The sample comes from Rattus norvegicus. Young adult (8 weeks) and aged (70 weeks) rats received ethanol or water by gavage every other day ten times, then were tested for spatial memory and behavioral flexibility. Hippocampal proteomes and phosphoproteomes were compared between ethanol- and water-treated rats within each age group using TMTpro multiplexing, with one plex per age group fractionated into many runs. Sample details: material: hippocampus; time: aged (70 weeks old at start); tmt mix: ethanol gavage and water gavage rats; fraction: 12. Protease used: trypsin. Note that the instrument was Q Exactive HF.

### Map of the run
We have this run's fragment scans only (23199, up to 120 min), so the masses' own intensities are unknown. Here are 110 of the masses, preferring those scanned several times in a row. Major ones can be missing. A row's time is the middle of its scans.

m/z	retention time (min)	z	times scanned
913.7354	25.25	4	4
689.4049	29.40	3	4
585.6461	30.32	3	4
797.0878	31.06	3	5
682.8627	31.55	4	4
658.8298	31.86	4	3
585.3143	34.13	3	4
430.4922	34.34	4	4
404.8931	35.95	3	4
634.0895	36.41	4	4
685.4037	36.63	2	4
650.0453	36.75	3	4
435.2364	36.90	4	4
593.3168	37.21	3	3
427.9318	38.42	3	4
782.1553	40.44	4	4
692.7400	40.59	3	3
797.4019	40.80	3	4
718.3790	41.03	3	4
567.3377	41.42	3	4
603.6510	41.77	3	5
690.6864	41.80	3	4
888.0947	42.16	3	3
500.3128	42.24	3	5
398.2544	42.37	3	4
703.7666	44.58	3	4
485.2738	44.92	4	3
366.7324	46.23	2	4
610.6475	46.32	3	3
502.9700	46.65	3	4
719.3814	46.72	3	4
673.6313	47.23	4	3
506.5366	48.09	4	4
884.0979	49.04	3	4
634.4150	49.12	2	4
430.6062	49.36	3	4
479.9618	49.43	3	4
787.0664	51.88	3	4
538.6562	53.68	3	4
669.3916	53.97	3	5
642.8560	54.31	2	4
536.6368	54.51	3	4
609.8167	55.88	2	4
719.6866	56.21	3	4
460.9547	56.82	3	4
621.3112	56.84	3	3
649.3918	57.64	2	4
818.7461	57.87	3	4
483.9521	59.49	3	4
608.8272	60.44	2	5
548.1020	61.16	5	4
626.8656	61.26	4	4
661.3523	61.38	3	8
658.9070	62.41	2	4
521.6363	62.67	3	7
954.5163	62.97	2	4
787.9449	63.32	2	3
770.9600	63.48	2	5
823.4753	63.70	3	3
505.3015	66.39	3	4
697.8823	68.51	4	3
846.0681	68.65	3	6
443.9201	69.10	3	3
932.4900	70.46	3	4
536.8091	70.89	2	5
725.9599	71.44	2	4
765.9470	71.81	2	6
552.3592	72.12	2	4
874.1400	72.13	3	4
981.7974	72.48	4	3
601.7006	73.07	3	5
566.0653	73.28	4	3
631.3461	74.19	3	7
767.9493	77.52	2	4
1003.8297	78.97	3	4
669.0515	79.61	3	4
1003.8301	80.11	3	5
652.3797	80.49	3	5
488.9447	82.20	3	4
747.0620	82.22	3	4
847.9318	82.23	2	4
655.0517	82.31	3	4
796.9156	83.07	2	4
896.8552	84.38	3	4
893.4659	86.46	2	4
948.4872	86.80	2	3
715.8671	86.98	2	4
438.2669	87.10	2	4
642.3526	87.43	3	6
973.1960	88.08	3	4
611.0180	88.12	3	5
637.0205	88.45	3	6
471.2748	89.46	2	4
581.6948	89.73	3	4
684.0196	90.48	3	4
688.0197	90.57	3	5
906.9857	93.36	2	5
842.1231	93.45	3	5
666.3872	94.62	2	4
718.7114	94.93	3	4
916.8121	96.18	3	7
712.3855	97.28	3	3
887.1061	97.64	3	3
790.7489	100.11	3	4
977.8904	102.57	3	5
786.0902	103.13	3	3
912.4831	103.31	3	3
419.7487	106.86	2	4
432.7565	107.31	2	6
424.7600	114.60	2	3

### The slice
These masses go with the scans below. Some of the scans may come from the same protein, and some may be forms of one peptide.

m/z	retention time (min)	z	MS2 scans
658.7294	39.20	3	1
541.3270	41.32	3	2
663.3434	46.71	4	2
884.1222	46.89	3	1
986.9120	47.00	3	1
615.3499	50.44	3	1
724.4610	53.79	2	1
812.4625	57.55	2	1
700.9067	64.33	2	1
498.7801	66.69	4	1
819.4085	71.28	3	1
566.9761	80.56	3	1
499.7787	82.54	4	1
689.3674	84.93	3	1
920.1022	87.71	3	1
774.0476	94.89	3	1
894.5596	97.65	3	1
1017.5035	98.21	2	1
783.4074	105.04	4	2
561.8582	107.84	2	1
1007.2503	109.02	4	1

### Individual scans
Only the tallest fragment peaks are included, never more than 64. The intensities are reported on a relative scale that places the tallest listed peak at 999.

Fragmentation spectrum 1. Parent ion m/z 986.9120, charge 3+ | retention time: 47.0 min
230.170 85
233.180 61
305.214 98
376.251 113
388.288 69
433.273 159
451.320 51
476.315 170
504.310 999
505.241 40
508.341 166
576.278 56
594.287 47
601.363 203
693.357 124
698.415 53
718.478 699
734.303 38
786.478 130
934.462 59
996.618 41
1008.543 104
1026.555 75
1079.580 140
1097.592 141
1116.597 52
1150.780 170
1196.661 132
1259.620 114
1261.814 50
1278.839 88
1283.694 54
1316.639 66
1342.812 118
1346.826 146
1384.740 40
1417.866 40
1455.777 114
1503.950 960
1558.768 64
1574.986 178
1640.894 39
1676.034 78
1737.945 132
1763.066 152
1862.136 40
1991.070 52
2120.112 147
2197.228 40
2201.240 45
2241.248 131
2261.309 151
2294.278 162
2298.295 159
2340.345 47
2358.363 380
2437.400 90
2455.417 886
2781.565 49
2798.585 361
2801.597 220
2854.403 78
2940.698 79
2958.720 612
Ion assignments: y1 +K[+304.2071] = 451.320, y2 +G = 508.341, y4 +PI = 718.478, y5 +K[+304.2071] = 1150.780, y6 +Q = 1278.839, y8 +PQ = 1503.950, y9 +A = 1574.986, y10 +T = 1676.034, y11 +S = 1763.066, y12 +V = 1862.136, y17 = 2261.309, y18 +P = 2358.363, y19 +P = 2455.417, b1 +[+304.2071]-A = 376.251, b2 +G = 433.273, b3 +A = 504.310, b4 +P = 601.363, b5 +P = 698.415, b9 = 1026.555, b10 +A = 1097.592, b11 +V = 1196.661, b12 +S = 1283.694, b13 +T = 1384.740, b14 +A = 1455.777, b18 = 2241.248, y6-NH3 = 1261.814, y18-H2O = 2340.345, y19-H2O = 2437.400, b9-H2O = 1008.543, b10-H2O = 1079.580, a3 = 476.315, precursor = 2958.720, int. PQQK[+304.2071] = 786.478, int. PQQK[+304.2071]PI = 996.618, tag ion = 305.214
Plausible peptides:
1) [+304.2071]-AGAPPPSGSAVSTAPQQK[+304.2071]PIGK[+304.2071] [0.99]
Protein: non-specific serine/threonine protein kinase (Srpk2, A0A8I6GM61)

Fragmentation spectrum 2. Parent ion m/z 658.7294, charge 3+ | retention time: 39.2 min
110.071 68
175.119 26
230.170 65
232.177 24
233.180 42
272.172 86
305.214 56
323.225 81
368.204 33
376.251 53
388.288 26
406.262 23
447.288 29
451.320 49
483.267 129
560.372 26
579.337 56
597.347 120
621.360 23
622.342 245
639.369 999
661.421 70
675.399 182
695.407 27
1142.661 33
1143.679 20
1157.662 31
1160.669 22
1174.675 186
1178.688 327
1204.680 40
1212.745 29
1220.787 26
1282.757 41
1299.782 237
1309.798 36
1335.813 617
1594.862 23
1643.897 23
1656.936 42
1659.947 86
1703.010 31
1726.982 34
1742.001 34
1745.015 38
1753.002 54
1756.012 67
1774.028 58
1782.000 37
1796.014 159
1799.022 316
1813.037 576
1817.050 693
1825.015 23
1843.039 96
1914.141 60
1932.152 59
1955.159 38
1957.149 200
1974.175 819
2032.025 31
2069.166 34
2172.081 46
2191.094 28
Ion assignments: y1 +R = 175.119, y2 +P = 272.172, y5 +PNR = 639.369, y8 +LK[+304.2071]D = 1299.782, b1 +[+304.2071]-A = 376.251, b2 +A = 447.288, b3 +L = 560.372, b4 +D = 675.399, b6 +LK[+304.2071] = 1220.787, b7 +D = 1335.813, b10 +PNR = 1703.010, y5-NH3 = 622.342, y8-NH3 = 1282.757, precursor = 1974.175, int. PNR = 368.204, int. DLK[+304.2071] = 661.421, tag ion = 305.214
Plausible peptides:
1) [+304.2071]-AALDLK[+304.2071]DPNRPR [0.99]
Protein: RILP-like protein 1 (Rilpl1, D3ZUQ0)

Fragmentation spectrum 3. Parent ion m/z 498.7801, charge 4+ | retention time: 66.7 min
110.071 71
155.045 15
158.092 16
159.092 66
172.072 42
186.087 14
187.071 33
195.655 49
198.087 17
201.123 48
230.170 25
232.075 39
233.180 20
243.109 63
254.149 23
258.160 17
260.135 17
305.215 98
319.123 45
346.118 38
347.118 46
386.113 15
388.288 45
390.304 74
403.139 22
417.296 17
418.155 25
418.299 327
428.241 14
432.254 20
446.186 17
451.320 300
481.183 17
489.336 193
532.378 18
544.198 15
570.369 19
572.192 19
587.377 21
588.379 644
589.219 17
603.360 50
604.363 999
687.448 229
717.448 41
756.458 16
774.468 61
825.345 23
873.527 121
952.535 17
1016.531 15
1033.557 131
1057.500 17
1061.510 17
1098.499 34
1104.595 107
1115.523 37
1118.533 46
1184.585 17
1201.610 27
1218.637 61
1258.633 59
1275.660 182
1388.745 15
Ion assignments: y1 +K[+304.2071] = 451.320, y2 +H = 588.379, y3 +V = 687.448, y4 +W = 873.527, y5 +C[+57.0215] = 1033.557, y6 +A = 1104.595, y7 +N = 1218.637, y8 +G = 1275.660, y9 +L = 1388.745, b1 +[+304.2071]-I = 418.299, b2 +A = 489.336, b3 +D = 604.363, b4 +L = 717.448, b5 +G = 774.468, y2-H2O = 570.369, y5-NH3 = 1016.531, y7-NH3 = 1201.610, y8-NH3 = 1258.633, b5-H2O = 756.458, a1 = 390.304, int. NA-CO = 158.092, int. GN = 172.072, int. NA = 186.087, int. AD = 187.071, int. AC[+57.0215] = 232.075, int. GNA = 243.109, int. C[+57.0215]W-CO = 319.123, int. NAC[+57.0215] = 346.118, int. C[+57.0215]W = 347.118, int. GNAC[+57.0215] = 403.139, int. AC[+57.0215]W = 418.155, int. C[+57.0215]WV = 446.186, Imm-H = 110.071, Imm-W = 159.092, tag ion = 305.215
Plausible peptides:
1) [+304.2071]-IADLGNAC[+57.0215]WVHK[+304.2071] [0.99]
Protein: non-specific serine/threonine protein kinase (Srpk2, A0A8I6GM61)

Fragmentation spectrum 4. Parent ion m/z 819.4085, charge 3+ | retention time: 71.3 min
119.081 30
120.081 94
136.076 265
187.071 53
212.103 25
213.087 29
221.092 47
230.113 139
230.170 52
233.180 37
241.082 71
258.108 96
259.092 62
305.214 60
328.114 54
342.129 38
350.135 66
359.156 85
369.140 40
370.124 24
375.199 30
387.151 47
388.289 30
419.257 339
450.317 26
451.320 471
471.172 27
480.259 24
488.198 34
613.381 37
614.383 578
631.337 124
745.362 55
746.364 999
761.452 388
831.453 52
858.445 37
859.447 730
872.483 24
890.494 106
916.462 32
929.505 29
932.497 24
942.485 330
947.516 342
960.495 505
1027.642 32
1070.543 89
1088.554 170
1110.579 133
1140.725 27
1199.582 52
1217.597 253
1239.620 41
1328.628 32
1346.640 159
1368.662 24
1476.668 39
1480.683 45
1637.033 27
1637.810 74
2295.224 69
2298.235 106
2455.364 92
Ion assignments: y1 +K[+304.2071] = 451.320, y2 +Y = 614.383, y3 +F = 761.452, y4 +E = 890.494, y5 +G = 947.516, y6 +Y = 1110.579, y7 +E = 1239.620, y8 +E = 1368.662, b1 +[+304.2071]-N = 419.257, b3 +PD = 631.337, b4 +D = 746.364, b5 +I = 859.447, b6 +T = 960.495, b7 +Q = 1088.554, b8 +E = 1217.597, b9 +E = 1346.640, y4-H2O = 872.483, y5-H2O = 929.505, b6-H2O = 942.485, b7-H2O = 1070.543, b8-H2O = 1199.582, b9-H2O = 1328.628, a5 = 831.453, a6 = 932.497, int. GE = 187.071, int. TQ-H2O = 212.103, int. PD = 213.087, int. YG = 221.092, int. TQ = 230.113, int. EE-H2O = 241.082, int. QE = 258.108, int. EE = 259.092, int. PDD = 328.114, int. EYG = 350.135, int. TQE = 359.156, int. QEE-H2O = 369.140, int. QEE = 387.151, int. TQEE = 488.198, Imm-F = 120.081, Imm-Y = 136.076, tag ion = 305.214
Plausible peptides:
1) [+304.2071]-NPDDITQEEYGEFYK[+304.2071] [0.99]
Protein: Heat shock protein HSP 90-beta (Hsp90ab1, P34058)

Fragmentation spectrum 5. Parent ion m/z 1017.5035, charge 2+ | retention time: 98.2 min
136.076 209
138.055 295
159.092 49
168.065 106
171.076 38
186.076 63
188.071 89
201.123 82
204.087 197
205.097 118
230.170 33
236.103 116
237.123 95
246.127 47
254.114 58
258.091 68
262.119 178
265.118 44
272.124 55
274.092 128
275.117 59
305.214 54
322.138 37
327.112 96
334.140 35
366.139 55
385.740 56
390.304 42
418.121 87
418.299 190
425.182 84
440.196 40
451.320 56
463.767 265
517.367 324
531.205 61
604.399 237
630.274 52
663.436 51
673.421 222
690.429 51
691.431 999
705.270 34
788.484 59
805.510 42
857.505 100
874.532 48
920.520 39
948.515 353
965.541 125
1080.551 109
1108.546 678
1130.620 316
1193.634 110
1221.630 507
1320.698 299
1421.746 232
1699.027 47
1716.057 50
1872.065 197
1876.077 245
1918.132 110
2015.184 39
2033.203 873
Ion assignments: y1 +W = 205.097, y2 +G = 262.119, y3 +Y = 425.182, b1 +[+304.2071]-L = 418.299, b2 +V = 517.367, b3 +S = 604.399, b4 +S = 691.431, b5 +P = 788.484, b6 +C[+57.0215] = 948.515, b7 +C[+57.0215] = 1108.546, b8 +I = 1221.630, b9 +V = 1320.698, b10 +T = 1421.746, b4-H2O = 673.421, a1 = 390.304, a4 = 663.436, a6 = 920.520, a7 = 1080.551, a8 = 1193.634, int. VT = 201.123, int. TY-CO = 237.123, int. SSP-H2O = 254.114, int. PC[+57.0215] = 258.091, int. TY = 265.118, int. SSP = 272.124, int. TYG = 322.138, int. PC[+57.0215]C[+57.0215] = 418.121, int. PC[+57.0215]C[+57.0215]I = 531.205, int. PC[+57.0215]C[+57.0215]IV = 630.274, Imm-Y = 136.076, Imm-W = 159.092, tag ion = 305.214
Plausible peptides:
1) [+304.2071]-LVSSPC[+57.0215]C[+57.0215]IVTSTYGW [0.99]
Protein: Heat shock protein HSP 90-beta (Hsp90ab1, P34058)

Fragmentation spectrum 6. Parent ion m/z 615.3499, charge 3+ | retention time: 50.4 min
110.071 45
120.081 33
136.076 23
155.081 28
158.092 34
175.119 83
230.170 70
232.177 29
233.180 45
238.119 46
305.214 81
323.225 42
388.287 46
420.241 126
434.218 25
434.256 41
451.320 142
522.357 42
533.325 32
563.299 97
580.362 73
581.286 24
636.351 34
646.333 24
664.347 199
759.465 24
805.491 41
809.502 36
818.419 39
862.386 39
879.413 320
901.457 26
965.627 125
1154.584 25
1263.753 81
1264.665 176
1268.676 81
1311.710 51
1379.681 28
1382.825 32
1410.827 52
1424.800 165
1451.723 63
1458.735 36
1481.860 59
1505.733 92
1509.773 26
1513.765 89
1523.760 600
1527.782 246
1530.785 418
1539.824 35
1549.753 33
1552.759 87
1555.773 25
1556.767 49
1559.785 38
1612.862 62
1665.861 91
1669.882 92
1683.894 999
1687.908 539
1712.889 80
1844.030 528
Ion assignments: y1 +R = 175.119, y4 +AMG = 434.218, y5 +F = 581.286, y8 +PSN = 879.413, y9 +K[+304.2071] = 1311.710, y10 +I = 1424.800, b1 +[+304.2071]-D = 420.241, b2 +I = 533.325, b3 +K[+304.2071] = 965.627, b6 +PSN = 1263.753, b7 +F = 1410.827, b8 +A = 1481.860, y1-NH3 = 158.092, y8-NH3 = 862.386, a7 = 1382.825, precursor = 1844.030, Imm-F = 120.081, tag ion = 305.214
Plausible peptides:
1) [+304.2071]-DIK[+304.2071]PSNFAMGR [0.99]
Protein: non-specific serine/threonine protein kinase (Ttbk1, A0A8I5ZQS3)

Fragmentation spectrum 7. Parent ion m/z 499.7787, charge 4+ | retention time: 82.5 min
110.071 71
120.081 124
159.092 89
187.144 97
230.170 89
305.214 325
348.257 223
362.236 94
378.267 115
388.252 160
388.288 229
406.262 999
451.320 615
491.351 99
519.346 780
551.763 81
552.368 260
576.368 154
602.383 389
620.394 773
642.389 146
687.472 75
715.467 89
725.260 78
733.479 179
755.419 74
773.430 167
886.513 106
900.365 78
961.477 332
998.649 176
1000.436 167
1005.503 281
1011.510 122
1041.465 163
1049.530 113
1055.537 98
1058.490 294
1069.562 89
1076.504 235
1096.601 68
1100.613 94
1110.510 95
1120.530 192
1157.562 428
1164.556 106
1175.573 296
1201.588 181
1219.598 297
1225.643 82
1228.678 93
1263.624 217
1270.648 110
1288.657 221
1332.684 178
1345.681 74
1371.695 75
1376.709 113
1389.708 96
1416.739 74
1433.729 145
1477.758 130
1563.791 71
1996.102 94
Ion assignments: y1 +K[+304.2071] = 451.320, y2 +T = 552.368, y8 = 1164.556, y9 +V = 1263.624, y10 +I = 1376.709, y11 +T = 1477.758, b1 +[+304.2071]-T = 406.262, b2 +L = 519.346, b3 +T = 620.394, b4 +I = 733.479, b3-H2O = 602.383, b4-H2O = 715.467, a1 = 378.267, a2 = 491.351, precursor = 1996.102, tag ion = 305.214
Plausible peptides:
1) [+304.2071]-TLTIVDTGIGMTK[+304.2071] + a calcium ion in place of two protons (+37.947 Da) (site open) [0.45]
2) [+304.2071]-TLTLVDTGIGMTK[+304.2071], carrying a calcium ion in place of two protons (+37.947 Da) at an undetermined site [0.45]
These differ only by I and L, which have the same mass.
Protein: Heat shock protein HSP 90-beta (Hsp90ab1, P34058) (or a close relative)

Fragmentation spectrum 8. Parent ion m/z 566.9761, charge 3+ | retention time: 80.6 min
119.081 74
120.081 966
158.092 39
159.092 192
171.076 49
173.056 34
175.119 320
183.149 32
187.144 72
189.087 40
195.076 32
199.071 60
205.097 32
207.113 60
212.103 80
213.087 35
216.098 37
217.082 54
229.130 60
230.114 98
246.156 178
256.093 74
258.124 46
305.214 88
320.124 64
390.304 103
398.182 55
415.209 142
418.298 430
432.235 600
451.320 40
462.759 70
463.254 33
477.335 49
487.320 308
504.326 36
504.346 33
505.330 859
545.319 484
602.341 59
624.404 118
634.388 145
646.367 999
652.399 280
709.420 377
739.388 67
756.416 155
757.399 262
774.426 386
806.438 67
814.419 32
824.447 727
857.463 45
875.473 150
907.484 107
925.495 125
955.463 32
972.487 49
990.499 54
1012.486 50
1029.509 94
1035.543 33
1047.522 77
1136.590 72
Ion assignments: y1 +R = 175.119, y2 +A = 246.156, y3 +W = 432.235, y4 +I = 545.319, y5 +T = 646.367, y6 +Q = 774.426, y7 +T = 875.473, y8 +D = 990.499, y9 +G = 1047.522, b1 +[+304.2071]-L = 418.298, b2 +S = 505.330, b3 +F = 652.399, b4 +G = 709.420, b5 +D = 824.447, b6 +T = 925.495, y1-NH3 = 158.092, y2-NH3 = 229.130, y3-NH3 = 415.209, y6-H2O = 756.416, y6-NH3 = 757.399, y7-H2O = 857.463, y8-H2O = 972.487, y9-H2O = 1029.509, b2-H2O = 487.320, b3-H2O = 634.388, b5-H2O = 806.438, b6-H2O = 907.484, b7-H2O = 1035.543, b8-H2O = 1136.590, a1 = 390.304, a2 = 477.335, a3 = 624.404, int. GD = 173.056, int. DT-CO = 189.087, int. DT-H2O = 199.071, int. FG = 205.097, int. TQ-H2O = 212.103, int. DT = 217.082, int. TQ = 230.114, int. WA = 258.124, int. FGD = 320.124, Imm-F = 120.081, Imm-W = 159.092, tag ion = 305.214
Plausible peptides:
1) [+304.2071]-LSFGDTQTIWAR [0.99]
Protein: Disco-interacting protein 2 homolog C (Dip2c, D3ZZB0)

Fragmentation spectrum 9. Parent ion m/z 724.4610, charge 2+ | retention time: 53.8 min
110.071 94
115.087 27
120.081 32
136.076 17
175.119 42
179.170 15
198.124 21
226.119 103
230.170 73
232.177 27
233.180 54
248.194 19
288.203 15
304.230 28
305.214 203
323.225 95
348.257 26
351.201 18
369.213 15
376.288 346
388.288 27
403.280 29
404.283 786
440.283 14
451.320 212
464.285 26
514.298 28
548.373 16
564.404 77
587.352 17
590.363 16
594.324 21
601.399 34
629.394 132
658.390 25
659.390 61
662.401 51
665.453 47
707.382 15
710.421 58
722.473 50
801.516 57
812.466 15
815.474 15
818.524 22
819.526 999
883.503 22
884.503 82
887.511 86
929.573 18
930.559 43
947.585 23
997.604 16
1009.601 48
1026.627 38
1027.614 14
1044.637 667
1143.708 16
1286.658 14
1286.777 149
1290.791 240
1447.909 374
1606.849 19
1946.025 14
Ion assignments: y1 +K[+304.2071] = 451.320, y2 +L = 564.404, y3 +T = 665.453, y4 +G = 722.473, y5 +P = 819.526, y6 +Q = 947.585, y7 +P = 1044.637, b1 +[+304.2071]-V = 404.283, b3 +PQ = 629.394, b7 = 997.604, y5-H2O = 801.516, y6-H2O = 929.573, y6-NH3 = 930.559, y7-H2O = 1026.627, y7-NH3 = 1027.614, a1 = 376.288, a3 = 601.399, precursor = 1447.909, int. PQ-CO = 198.124, int. PQ = 226.119, int. PGTL = 369.213, int. PQPGTL = 594.324, tag ion = 305.214
Plausible peptides:
1) [+304.2071]-VPQPGTLK[+304.2071] [0.99]
Protein: Low-density lipoprotein receptor-related protein 11 (Lrp11, F1M753)

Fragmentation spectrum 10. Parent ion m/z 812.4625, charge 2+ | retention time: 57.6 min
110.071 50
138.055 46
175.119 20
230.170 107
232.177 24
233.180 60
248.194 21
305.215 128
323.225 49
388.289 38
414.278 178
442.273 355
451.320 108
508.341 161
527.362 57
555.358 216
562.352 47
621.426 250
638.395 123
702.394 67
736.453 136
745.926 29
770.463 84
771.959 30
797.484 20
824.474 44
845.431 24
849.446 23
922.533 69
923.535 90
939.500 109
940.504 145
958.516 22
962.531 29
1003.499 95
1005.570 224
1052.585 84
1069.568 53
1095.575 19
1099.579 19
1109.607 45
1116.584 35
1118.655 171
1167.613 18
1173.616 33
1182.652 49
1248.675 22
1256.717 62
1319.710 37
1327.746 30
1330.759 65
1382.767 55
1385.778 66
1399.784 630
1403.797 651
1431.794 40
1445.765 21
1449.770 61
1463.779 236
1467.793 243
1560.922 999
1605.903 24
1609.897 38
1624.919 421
Ion assignments: y1 +K[+304.2071] = 451.320, y2 +G = 508.341, y3 +L = 621.426, y4 +D = 736.453, y5 +W = 922.533, y6 +M[+15.9949] = 1069.568, y7 +L = 1182.652, b1 +[+304.2071]-H = 442.273, b2 +L = 555.358, b3 +M[+15.9949] = 702.394, b5 +WD = 1003.499, b6 +L = 1116.584, b7 +G = 1173.616, y6-CH4SO = 1005.570, y7-CH4SO = 1118.655, b3-CH4SO = 638.395, b4-CH4SO = 824.474, b5-CH4SO = 939.500, b6-CH4SO = 1052.585, b7-CH4SO = 1109.607, a1 = 414.278, a2 = 527.362, Imm-H = 110.071, tag ion = 305.215
Plausible peptides:
1) [+304.2071]-HLM[+15.9949]WDLGK[+304.2071] [0.99]
Protein: Succinate dehydrogenase cytochrome b560 subunit, mitochondrial (Sdhc, F7FI92)

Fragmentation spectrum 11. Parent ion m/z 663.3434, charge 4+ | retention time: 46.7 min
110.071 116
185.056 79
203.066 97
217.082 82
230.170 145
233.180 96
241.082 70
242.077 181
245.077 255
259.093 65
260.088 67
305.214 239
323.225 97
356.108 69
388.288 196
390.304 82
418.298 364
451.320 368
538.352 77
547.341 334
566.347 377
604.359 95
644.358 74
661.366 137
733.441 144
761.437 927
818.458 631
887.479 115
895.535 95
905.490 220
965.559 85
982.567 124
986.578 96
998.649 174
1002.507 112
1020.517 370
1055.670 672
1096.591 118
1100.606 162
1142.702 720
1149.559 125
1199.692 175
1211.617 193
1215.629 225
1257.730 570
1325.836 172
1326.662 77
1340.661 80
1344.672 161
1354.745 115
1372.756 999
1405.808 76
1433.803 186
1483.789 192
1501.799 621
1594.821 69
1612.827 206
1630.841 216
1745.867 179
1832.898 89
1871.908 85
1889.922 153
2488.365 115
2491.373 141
Ion assignments: y1 +K[+304.2071] = 451.320, y2 +D = 566.347, y3 +K[+304.2071] = 998.649, y4 +G = 1055.670, y5 +S = 1142.702, y6 +D = 1257.730, y7 +D = 1372.756, y8 +E = 1501.799, y9 +E = 1630.841, y10 +D = 1745.867, y11 +S = 1832.898, y12 +G = 1889.922, b1 +[+304.2071]-I = 418.298, b2 +E = 547.341, b4 +DV = 761.437, b5 +G = 818.458, b6 +S = 905.490, b7 +D = 1020.517, b8 +E = 1149.559, y7-H2O = 1354.745, y8-H2O = 1483.789, y9-H2O = 1612.827, y12-H2O = 1871.908, b3-H2O = 644.358, b6-H2O = 887.479, b7-H2O = 1002.507, a1 = 390.304, a4 = 733.441, int. SD-H2O = 185.056, int. SD = 203.066, int. ED-CO = 217.082, int. EE-H2O = 241.082, int. GSD-H2O = 242.077, int. ED = 245.077, int. EE = 259.093, int. GSD = 260.088, tag ion = 305.214
Plausible peptides:
1) [+304.2071]-IEDVGSDEEDDSGK[+304.2071]DK[+304.2071] [0.99]
Protein: Heat shock protein HSP 90-beta (Hsp90ab1, P34058)

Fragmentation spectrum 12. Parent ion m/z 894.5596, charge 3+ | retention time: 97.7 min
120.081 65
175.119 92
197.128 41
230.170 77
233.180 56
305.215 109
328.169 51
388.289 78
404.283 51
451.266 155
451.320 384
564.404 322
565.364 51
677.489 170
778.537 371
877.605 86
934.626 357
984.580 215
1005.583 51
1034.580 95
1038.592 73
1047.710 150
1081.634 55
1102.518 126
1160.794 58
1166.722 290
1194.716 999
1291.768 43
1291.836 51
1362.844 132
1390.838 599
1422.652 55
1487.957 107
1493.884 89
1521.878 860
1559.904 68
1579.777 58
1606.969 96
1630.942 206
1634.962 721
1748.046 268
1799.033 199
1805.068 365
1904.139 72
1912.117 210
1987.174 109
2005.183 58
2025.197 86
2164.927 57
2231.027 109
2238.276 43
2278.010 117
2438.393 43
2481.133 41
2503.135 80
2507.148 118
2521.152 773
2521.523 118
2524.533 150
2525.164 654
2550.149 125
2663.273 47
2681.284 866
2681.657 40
Ion assignments: y1 +K[+304.2071] = 451.320, y2 +L = 564.404, y3 +L = 677.489, y4 +T = 778.537, y5 +V = 877.605, y6 +G = 934.626, y7 +L = 1047.710, y8 +L = 1160.794, y9 +M = 1291.836, y11 +PV = 1487.957, b3 +[+304.2071]-SC[+57.0215]K[+304.2071] = 984.580, b4 +P = 1081.634, b5 +I = 1194.716, b6 +P = 1291.768, b7 +V = 1390.838, b8 +M = 1521.878, b9 +L = 1634.962, b10 +L = 1748.046, b11 +G = 1805.068, b12 +V = 1904.139, b13 +T = 2005.183, b13-H2O = 1987.174, a5 = 1166.722, a7 = 1362.844, a8 = 1493.884, a9 = 1606.969, precursor = 2681.657, int. PV = 197.128, int. PVM = 328.169, tag ion = 305.215
Plausible peptides:
1) [+304.2071]-SC[+57.0215]K[+304.2071]PIPVMLLGVTLLK[+304.2071] [0.99]
Protein: Solute carrier family 35 member B1 (Slc35b1, Q6V7K3)

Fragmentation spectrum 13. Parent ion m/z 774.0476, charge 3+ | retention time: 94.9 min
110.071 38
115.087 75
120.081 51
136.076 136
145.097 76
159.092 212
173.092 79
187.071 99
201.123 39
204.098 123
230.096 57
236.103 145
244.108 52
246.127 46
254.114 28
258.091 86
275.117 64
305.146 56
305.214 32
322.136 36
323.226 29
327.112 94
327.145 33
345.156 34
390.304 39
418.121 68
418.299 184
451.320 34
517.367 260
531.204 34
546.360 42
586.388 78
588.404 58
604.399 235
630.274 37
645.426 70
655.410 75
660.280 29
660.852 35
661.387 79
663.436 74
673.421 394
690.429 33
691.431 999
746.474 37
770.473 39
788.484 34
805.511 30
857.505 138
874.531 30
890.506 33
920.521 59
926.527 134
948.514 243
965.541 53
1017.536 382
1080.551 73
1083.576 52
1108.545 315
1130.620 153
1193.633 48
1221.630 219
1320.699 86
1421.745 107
Relative to scan 5, this peptide measures about 286.13 Da heavier. Recurring here: that scan's b3, b4, b5, b6, b7, b8, b9 and b10.
Ion assignments: y2 +AN = 204.098, y3 +T = 305.146, b1 +[+304.2071]-L = 418.299, b2 +V = 517.367, b3 +S = 604.399, b4 +S = 691.431, b5 +P = 788.484, b6 +C[+57.0215] = 948.514, b7 +C[+57.0215] = 1108.545, b8 +I = 1221.630, b9 +V = 1320.699, b10 +T = 1421.745, y2-NH3 = 187.071, b3-H2O = 586.388, b4-H2O = 673.421, b5-H2O = 770.473, a1 = 390.304, a4 = 663.436, a6 = 920.521, a7 = 1080.551, a8 = 1193.633, int. TA-CO = 145.097, int. TA = 173.092, int. VT = 201.123, int. PC[+57.0215]-CO = 230.096, int. GW = 244.108, int. PC[+57.0215] = 258.091, int. GWT-H2O = 327.145, int. GWT = 345.156, int. PC[+57.0215]C[+57.0215] = 418.121, int. PC[+57.0215]C[+57.0215]I = 531.204, int. PC[+57.0215]C[+57.0215]IV = 630.274, Imm-Y = 136.076, Imm-W = 159.092, tag ion = 305.214
Plausible peptides:
1) [+304.2071]-LVSSPC[+57.0215]C[+57.0215]IVTSTYGWTAN [0.99]
Protein: Heat shock protein HSP 90-beta (Hsp90ab1, P34058)

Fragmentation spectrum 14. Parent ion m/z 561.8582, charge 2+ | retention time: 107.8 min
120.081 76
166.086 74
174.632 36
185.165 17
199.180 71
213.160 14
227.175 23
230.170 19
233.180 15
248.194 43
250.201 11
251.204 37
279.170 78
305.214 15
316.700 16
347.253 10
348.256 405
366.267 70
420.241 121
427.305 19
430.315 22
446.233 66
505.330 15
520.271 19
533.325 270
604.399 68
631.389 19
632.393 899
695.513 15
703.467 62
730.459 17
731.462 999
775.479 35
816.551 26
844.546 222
Ion assignments: y1 +F = 166.086, y2 +L = 279.170, b1 +[+304.2071]-D = 420.241, b2 +L = 533.325, b3 +V = 632.393, b4 +V = 731.462, b5 +L = 844.546, a2 = 505.330, a3 = 604.399, a4 = 703.467, a5 = 816.551, int. LV-CO = 185.165, int. LL-CO = 199.180, int. LV = 213.160, int. LL = 227.175, Imm-F = 120.081, tag ion = 305.214
Plausible peptides:
1) [+304.2071]-DLVVLLF [0.98]
Protein: Heat shock protein HSP 90-beta (Hsp90ab1, P34058) (or a close relative)

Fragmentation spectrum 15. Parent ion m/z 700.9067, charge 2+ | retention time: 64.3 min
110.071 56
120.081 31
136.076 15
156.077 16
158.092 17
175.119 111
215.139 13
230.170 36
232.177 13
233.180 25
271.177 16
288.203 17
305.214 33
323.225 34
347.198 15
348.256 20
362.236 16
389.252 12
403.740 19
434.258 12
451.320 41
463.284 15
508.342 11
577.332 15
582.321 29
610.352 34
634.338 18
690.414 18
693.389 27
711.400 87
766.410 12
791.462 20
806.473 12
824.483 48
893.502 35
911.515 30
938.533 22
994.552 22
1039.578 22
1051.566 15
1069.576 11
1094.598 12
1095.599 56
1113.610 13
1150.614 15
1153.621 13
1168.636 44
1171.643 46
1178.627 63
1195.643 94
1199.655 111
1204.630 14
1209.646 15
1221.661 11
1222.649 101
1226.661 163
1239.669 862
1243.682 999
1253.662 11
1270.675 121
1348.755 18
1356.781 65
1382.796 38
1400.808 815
Ion assignments: y1 +R = 175.119, y2 +L = 288.203, y3 +T = 389.252, y5 +ST = 577.332, y6 +L = 690.414, y7 +T = 791.462, y8 +F = 938.533, y9 +T = 1039.578, b1 +[+304.2071]-G = 362.236, b2 +T = 463.284, b3 +F = 610.352, b4 +T = 711.400, b5 +L = 824.483, b6 +S = 911.515, b8 +TT = 1113.610, y1-NH3 = 158.092, y2-NH3 = 271.177, b4-H2O = 693.389, b5-H2O = 806.473, b6-H2O = 893.502, b7-H2O = 994.552, b8-H2O = 1095.599, precursor = 1400.808, Imm-F = 120.081, tag ion = 305.214
Plausible peptides:
1) [+304.2071]-GTFTLSTTLR [0.65]
2) [+304.2071]-GTFTISTTLR [0.25]
These differ only by I and L, which have the same mass.
Protein: non-specific serine/threonine protein kinase (Ttbk1, A0A8I5ZQS3)

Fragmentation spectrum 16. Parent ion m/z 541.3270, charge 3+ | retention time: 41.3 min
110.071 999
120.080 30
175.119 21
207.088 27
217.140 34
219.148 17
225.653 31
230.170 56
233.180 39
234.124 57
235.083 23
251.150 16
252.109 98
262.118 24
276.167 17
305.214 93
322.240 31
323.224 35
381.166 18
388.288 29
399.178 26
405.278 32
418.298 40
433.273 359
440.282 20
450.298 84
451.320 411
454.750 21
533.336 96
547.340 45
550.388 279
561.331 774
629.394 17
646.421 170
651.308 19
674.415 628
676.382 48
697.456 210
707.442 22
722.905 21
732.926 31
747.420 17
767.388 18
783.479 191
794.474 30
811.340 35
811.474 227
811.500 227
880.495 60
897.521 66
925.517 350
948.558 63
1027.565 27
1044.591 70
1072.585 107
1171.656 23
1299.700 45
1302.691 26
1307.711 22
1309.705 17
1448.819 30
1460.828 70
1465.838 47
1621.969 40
Ion assignments: y1 +K[+304.2071] = 451.320, y2 +V = 550.388, y3 +F = 697.456, y4 +N = 811.500, y5 +H = 948.558, b1 +[+304.2071]-Q = 433.273, b2 +Q = 561.331, b3 +L = 674.415, b4 +H = 811.474, b5 +N = 925.517, b6 +F = 1072.585, b7 +V = 1171.656, y4-NH3 = 794.474, b5-NH3++ = 454.750, a1 = 405.278, a2 = 533.336, a3 = 646.421, a4 = 783.479, a5 = 897.521, a6 = 1044.591, precursor = 1621.969, int. NF-CO = 234.124, int. LH = 251.150, int. HN = 252.109, int. NF = 262.118, int. HNF = 399.178, Imm-H = 110.071, Imm-F = 120.080, tag ion = 305.214
Plausible peptides:
1) [+304.2071]-QQLHNFVK[+304.2071] [0.99]
Protein: Arf-GAP with coiled-coil, ANK repeat and PH domain-containing protein (Acap3, A0A8I6A5L6)

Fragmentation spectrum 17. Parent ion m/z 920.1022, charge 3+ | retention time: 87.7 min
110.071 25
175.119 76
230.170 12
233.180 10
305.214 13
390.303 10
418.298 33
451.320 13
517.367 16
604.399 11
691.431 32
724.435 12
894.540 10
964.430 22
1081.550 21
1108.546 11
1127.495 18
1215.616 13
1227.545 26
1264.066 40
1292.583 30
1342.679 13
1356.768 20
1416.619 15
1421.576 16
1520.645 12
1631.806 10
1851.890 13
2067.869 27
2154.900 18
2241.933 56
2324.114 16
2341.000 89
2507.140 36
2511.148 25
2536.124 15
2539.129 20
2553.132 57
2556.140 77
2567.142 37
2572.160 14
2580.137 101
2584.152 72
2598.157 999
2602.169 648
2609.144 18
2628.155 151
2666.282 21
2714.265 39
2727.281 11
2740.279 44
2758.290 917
Ion assignments: no assignments
Plausible peptides: no reliable match

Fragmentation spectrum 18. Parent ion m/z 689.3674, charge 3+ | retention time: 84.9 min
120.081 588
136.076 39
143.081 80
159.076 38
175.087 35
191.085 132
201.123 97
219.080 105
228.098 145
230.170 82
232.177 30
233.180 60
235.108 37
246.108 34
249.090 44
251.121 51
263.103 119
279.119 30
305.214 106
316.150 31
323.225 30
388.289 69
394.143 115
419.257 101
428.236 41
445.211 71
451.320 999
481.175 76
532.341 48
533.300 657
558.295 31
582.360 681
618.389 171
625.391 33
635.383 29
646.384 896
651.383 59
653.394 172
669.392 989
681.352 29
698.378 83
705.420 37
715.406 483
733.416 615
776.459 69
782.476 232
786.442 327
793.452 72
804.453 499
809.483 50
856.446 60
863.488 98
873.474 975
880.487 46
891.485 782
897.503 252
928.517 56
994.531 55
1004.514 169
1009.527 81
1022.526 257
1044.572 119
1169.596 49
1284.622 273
Ion assignments: y1 +K[+304.2071] = 451.320, y2 +M = 582.360, y3 +S = 669.392, y4 +L = 782.476, y5 +D = 897.503, y6 +F = 1044.572, b1 +[+304.2071]-N = 419.257, b2 +N = 533.300, b3 +L = 646.384, b4 +S = 733.416, b5 +A = 804.453, b6 +S = 891.485, b7 +M = 1022.526, b8 +F = 1169.596, b9 +D = 1284.622, y3-H2O = 651.383, b4-H2O = 715.406, b5-H2O = 786.442, b6-H2O = 873.474, b7-H2O = 1004.514, a3 = 618.389, a4 = 705.420, a5 = 776.459, a6 = 863.488, a7 = 994.531, int. SA = 159.076, int. SM-CO = 191.085, int. LS = 201.123, int. SM = 219.080, int. SAS-H2O = 228.098, int. FD-CO = 235.108, int. SAS = 246.108, int. MF-CO = 251.121, int. FD = 263.103, int. MF = 279.119, int. DLS = 316.150, int. MFD = 394.143, int. SMFD = 481.175, Imm-F = 120.081, tag ion = 305.214
Plausible peptides:
1) [+304.2071]-NNLSASMFDLSMK[+304.2071] [0.99]
Protein: Rab11 family-interacting protein 5 (Rab11fip5, A0A0G2K1W1)

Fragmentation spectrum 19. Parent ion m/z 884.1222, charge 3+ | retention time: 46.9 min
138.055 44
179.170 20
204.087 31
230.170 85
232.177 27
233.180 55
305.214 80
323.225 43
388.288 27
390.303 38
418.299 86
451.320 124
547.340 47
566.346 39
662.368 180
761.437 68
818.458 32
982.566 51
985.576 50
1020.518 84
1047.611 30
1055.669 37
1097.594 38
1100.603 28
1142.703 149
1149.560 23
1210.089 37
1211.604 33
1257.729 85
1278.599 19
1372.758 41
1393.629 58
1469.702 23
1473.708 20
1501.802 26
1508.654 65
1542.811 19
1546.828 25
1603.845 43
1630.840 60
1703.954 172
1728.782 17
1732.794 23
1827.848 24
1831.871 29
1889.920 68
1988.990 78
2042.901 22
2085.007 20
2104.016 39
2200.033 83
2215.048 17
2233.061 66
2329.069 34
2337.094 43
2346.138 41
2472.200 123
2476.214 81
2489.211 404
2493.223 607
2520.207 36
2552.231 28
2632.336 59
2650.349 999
Same neutral mass as scan 11, at another charge and at about the same time. The peaks in common include scan 11's y2, y4, y5, y6, y7, y8, y9 and y12.
Ion assignments: y1 +K[+304.2071] = 451.320, y2 +D = 566.346, y4 +GK[+304.2071] = 1055.669, y5 +S = 1142.703, y6 +D = 1257.729, y7 +D = 1372.758, y8 +E = 1501.802, y9 +E = 1630.840, y12 +GSD = 1889.920, y13 +V = 1988.990, y14 +D = 2104.016, y15 +E = 2233.061, b1 +[+304.2071]-I = 418.299, b2 +E = 547.340, b3 +D = 662.368, b4 +V = 761.437, b5 +G = 818.458, b7 +SD = 1020.518, b8 +E = 1149.560, b9 +E = 1278.599, b10 +D = 1393.629, b11 +D = 1508.654, b14 +SGK[+304.2071] = 2085.007, b15 +D = 2200.033, y15-H2O = 2215.048, a1 = 390.303, precursor = 2650.349, tag ion = 305.214
Plausible peptides:
1) [+304.2071]-IEDVGSDEEDDSGK[+304.2071]DK[+304.2071] [0.99]
Protein: Heat shock protein HSP 90-beta (Hsp90ab1, P34058)

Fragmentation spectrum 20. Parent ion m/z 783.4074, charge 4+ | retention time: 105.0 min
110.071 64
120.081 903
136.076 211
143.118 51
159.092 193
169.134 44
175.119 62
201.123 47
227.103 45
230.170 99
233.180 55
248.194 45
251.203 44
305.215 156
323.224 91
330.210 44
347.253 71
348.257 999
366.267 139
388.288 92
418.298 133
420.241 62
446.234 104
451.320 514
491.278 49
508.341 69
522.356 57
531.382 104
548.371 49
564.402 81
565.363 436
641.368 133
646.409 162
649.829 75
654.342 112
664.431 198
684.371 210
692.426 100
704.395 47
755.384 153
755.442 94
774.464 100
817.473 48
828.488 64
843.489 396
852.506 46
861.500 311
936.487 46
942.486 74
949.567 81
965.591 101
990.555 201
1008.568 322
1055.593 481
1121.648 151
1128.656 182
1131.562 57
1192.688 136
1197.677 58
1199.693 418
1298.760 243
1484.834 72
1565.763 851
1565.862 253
Ion assignments: y1 +K[+304.2071] = 451.320, y2 +N = 565.363, y3 +V = 664.431, y6 +GDL = 949.567, y8 +TF = 1197.677, b1 +[+304.2071]-L = 418.298, b2 +I = 531.382, b3 +D = 646.409, b4 +Q = 774.464, b5 +S = 861.500, b6 +F = 1008.568, b7 +L = 1121.648, b8 +A = 1192.688, b5-H2O = 843.489, b6-H2O = 990.555, Imm-F = 120.081, tag ion = 305.215
Plausible peptides:
1) [+304.2071]-LIDQSFLAFESSC[+57.0215]MTFGDLVNK[+304.2071] [0.99]
Protein: TBC1 domain family member 24 (Tbc1d24, A0A0G2K5B0)

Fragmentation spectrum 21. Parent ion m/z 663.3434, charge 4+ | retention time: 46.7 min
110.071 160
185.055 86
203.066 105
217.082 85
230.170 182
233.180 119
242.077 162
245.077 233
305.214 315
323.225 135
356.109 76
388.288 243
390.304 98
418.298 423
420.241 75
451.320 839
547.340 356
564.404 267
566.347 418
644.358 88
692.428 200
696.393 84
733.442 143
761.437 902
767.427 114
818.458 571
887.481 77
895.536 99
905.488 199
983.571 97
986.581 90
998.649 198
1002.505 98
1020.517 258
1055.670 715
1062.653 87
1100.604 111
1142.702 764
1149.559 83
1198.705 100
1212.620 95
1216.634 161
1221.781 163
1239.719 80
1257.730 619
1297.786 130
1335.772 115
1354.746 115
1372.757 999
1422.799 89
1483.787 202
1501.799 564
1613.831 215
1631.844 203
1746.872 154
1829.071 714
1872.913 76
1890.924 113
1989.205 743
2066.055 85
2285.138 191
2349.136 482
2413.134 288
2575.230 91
The same precursor as scan 11 and at about the same time. The peaks in common include that scan's y1, y2, y3, y4, y5, y6, y7 and y8.
Ion assignments: y1 +K[+304.2071] = 451.320, y2 +D = 566.347, y3 +K[+304.2071] = 998.649, y4 +G = 1055.670, y5 +S = 1142.702, y6 +D = 1257.730, y7 +D = 1372.757, y8 +E = 1501.799, b1 +[+304.2071]-I = 418.298, b2 +E = 547.340, b4 +DV = 761.437, b5 +G = 818.458, b6 +S = 905.488, b7 +D = 1020.517, b8 +E = 1149.559, y6-H2O = 1239.719, y7-H2O = 1354.746, y8-H2O = 1483.787, b3-H2O = 644.358, b6-H2O = 887.481, b7-H2O = 1002.505, a1 = 390.304, a4 = 733.442, int. SD-H2O = 185.055, int. SD = 203.066, int. ED-CO = 217.082, int. ED = 245.077, tag ion = 305.214
Plausible peptides:
1) [+304.2071]-IEDVGSDEEDDSGK[+304.2071]DK[+304.2071] [0.99]
Protein: Heat shock protein HSP 90-beta (Hsp90ab1, P34058)

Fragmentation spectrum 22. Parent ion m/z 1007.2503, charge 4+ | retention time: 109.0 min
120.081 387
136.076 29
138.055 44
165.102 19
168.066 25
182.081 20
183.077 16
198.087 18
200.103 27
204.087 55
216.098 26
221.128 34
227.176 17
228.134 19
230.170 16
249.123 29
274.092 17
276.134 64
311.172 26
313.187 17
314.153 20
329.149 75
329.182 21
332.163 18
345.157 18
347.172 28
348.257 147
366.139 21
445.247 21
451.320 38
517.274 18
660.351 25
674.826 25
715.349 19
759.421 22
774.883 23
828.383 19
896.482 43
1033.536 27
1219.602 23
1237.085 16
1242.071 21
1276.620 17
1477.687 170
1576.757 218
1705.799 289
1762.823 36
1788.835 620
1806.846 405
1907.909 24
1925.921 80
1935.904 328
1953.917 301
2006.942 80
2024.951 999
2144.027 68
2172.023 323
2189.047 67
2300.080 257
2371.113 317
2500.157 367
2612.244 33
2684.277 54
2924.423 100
Ion assignments: y1 +Y = 182.081, y2 +F = 329.149, b3 +[+304.2071]-PEE = 660.351, b4 +V = 759.421, b5 +H = 896.482, b6 +H = 1033.536, b6++ = 517.274, b8 +GE = 1219.602, b9++ +E = 674.826, b10 +E = 1477.687, b11 +V = 1576.757, b12 +E = 1705.799, b13 +T = 1806.846, b14 +F = 1953.917, b15 +A = 2024.951, b16 +F = 2172.023, b17 +Q = 2300.080, b18 +A = 2371.113, b19 +E = 2500.157, b21 +IA = 2684.277, b13-H2O = 1788.835, b14-H2O = 1935.904, b15-H2O = 2006.942, b19-NH3++ = 1242.071, a14 = 1925.921, a16 = 2144.027, int. NT-H2O = 198.087, int. QA = 200.103, int. NT = 216.098, int. TF-CO = 221.128, int. LI = 227.176, int. IN = 228.134, int. TF = 249.123, int. FQ = 276.134, int. INT-H2O = 311.172, int. IAQ = 313.187, int. LMS-H2O = 314.153, int. INT = 329.182, int. LMS = 332.163, int. AFQ = 347.172, int. LMSL = 445.247, Imm-F = 120.081, Imm-Y = 136.076
Plausible peptides:
1) [+304.2071]-PEEVHHGEEEVETFAFQAEIAQLMSLIINTFY [0.95]
Protein: Heat shock protein HSP 90-beta (Hsp90ab1, P34058)

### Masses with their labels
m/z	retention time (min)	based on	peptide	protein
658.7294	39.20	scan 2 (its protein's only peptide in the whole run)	[+304.2071]-AALDLK[+304.2071]DPNRPR	Rilpl1 (rests on one peptide)
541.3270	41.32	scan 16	[+304.2071]-QQLHNFVK[+304.2071]	Acap3
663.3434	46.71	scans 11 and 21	[+304.2071]-IEDVGSDEEDDSGK[+304.2071]DK[+304.2071]	Hsp90ab1
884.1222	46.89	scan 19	[+304.2071]-IEDVGSDEEDDSGK[+304.2071]DK[+304.2071]	Hsp90ab1
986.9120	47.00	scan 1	[+304.2071]-AGAPPPSGSAVSTAPQQK[+304.2071]PIGK[+304.2071]	Srpk2
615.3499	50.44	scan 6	[+304.2071]-DIK[+304.2071]PSNFAMGR	Ttbk1
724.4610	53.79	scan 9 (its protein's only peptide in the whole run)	[+304.2071]-VPQPGTLK[+304.2071]	Lrp11 (rests on one peptide)
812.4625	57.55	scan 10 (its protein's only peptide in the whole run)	[+304.2071]-HLM[+15.9949]WDLGK[+304.2071]	Sdhc (rests on one peptide)
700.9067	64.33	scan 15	[+304.2071]-GTFTLSTTLR (I or L uncertain)	Ttbk1
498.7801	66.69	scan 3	[+304.2071]-IADLGNAC[+57.0215]WVHK[+304.2071]	Srpk2
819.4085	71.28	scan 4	[+304.2071]-NPDDITQEEYGEFYK[+304.2071]	Hsp90ab1
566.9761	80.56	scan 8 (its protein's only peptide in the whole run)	[+304.2071]-LSFGDTQTIWAR	Dip2c (rests on one peptide)
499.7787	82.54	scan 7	[+304.2071]-TLTIVDTGIGMTK[+304.2071], carrying a calcium ion in place of two protons (+37.947 Da) at an undetermined site (I or L uncertain)	Hsp90ab1 (or a close relative)
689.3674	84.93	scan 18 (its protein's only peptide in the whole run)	[+304.2071]-NNLSASMFDLSMK[+304.2071]	Rab11fip5 (rests on one peptide)
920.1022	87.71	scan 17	not assigned	-
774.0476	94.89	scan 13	[+304.2071]-LVSSPC[+57.0215]C[+57.0215]IVTSTYGWTAN	Hsp90ab1
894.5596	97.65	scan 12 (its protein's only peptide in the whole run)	[+304.2071]-SC[+57.0215]K[+304.2071]PIPVMLLGVTLLK[+304.2071]	Slc35b1 (rests on one peptide)
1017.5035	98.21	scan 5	[+304.2071]-LVSSPC[+57.0215]C[+57.0215]IVTSTYGW	Hsp90ab1
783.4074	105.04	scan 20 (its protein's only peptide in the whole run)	[+304.2071]-LIDQSFLAFESSC[+57.0215]MTFGDLVNK[+304.2071]	Tbc1d24 (rests on one peptide)
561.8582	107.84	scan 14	[+304.2071]-DLVVLLF	Hsp90ab1 (or a close relative)
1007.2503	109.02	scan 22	[+304.2071]-PEEVHHGEEEVETFAFQAEIAQLMSLIINTFY	Hsp90ab1

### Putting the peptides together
- Scans 1 and 3: 2 peptides of non-specific serine/threonine protein kinase (Srpk2, A0A8I6GM61). These scans cover residues 406-427 and 687-698 of its 847 residues.
- Scans 4, 5, 7, 11, 13, 14, 19, 21 and 22: 7 peptides of Heat shock protein HSP 90-beta (Hsp90ab1, P34058). These scans cover residues 2-33, 83-95, 250-265, 292-306, 584-601 and 653-659 of its 724 residues. 2 of the peptides could also come from a close relative.
- Scans 6 and 15: 2 peptides of non-specific serine/threonine protein kinase (Ttbk1, A0A8I5ZQS3). These scans cover residues 124-133 and 154-164 of its 1400 residues.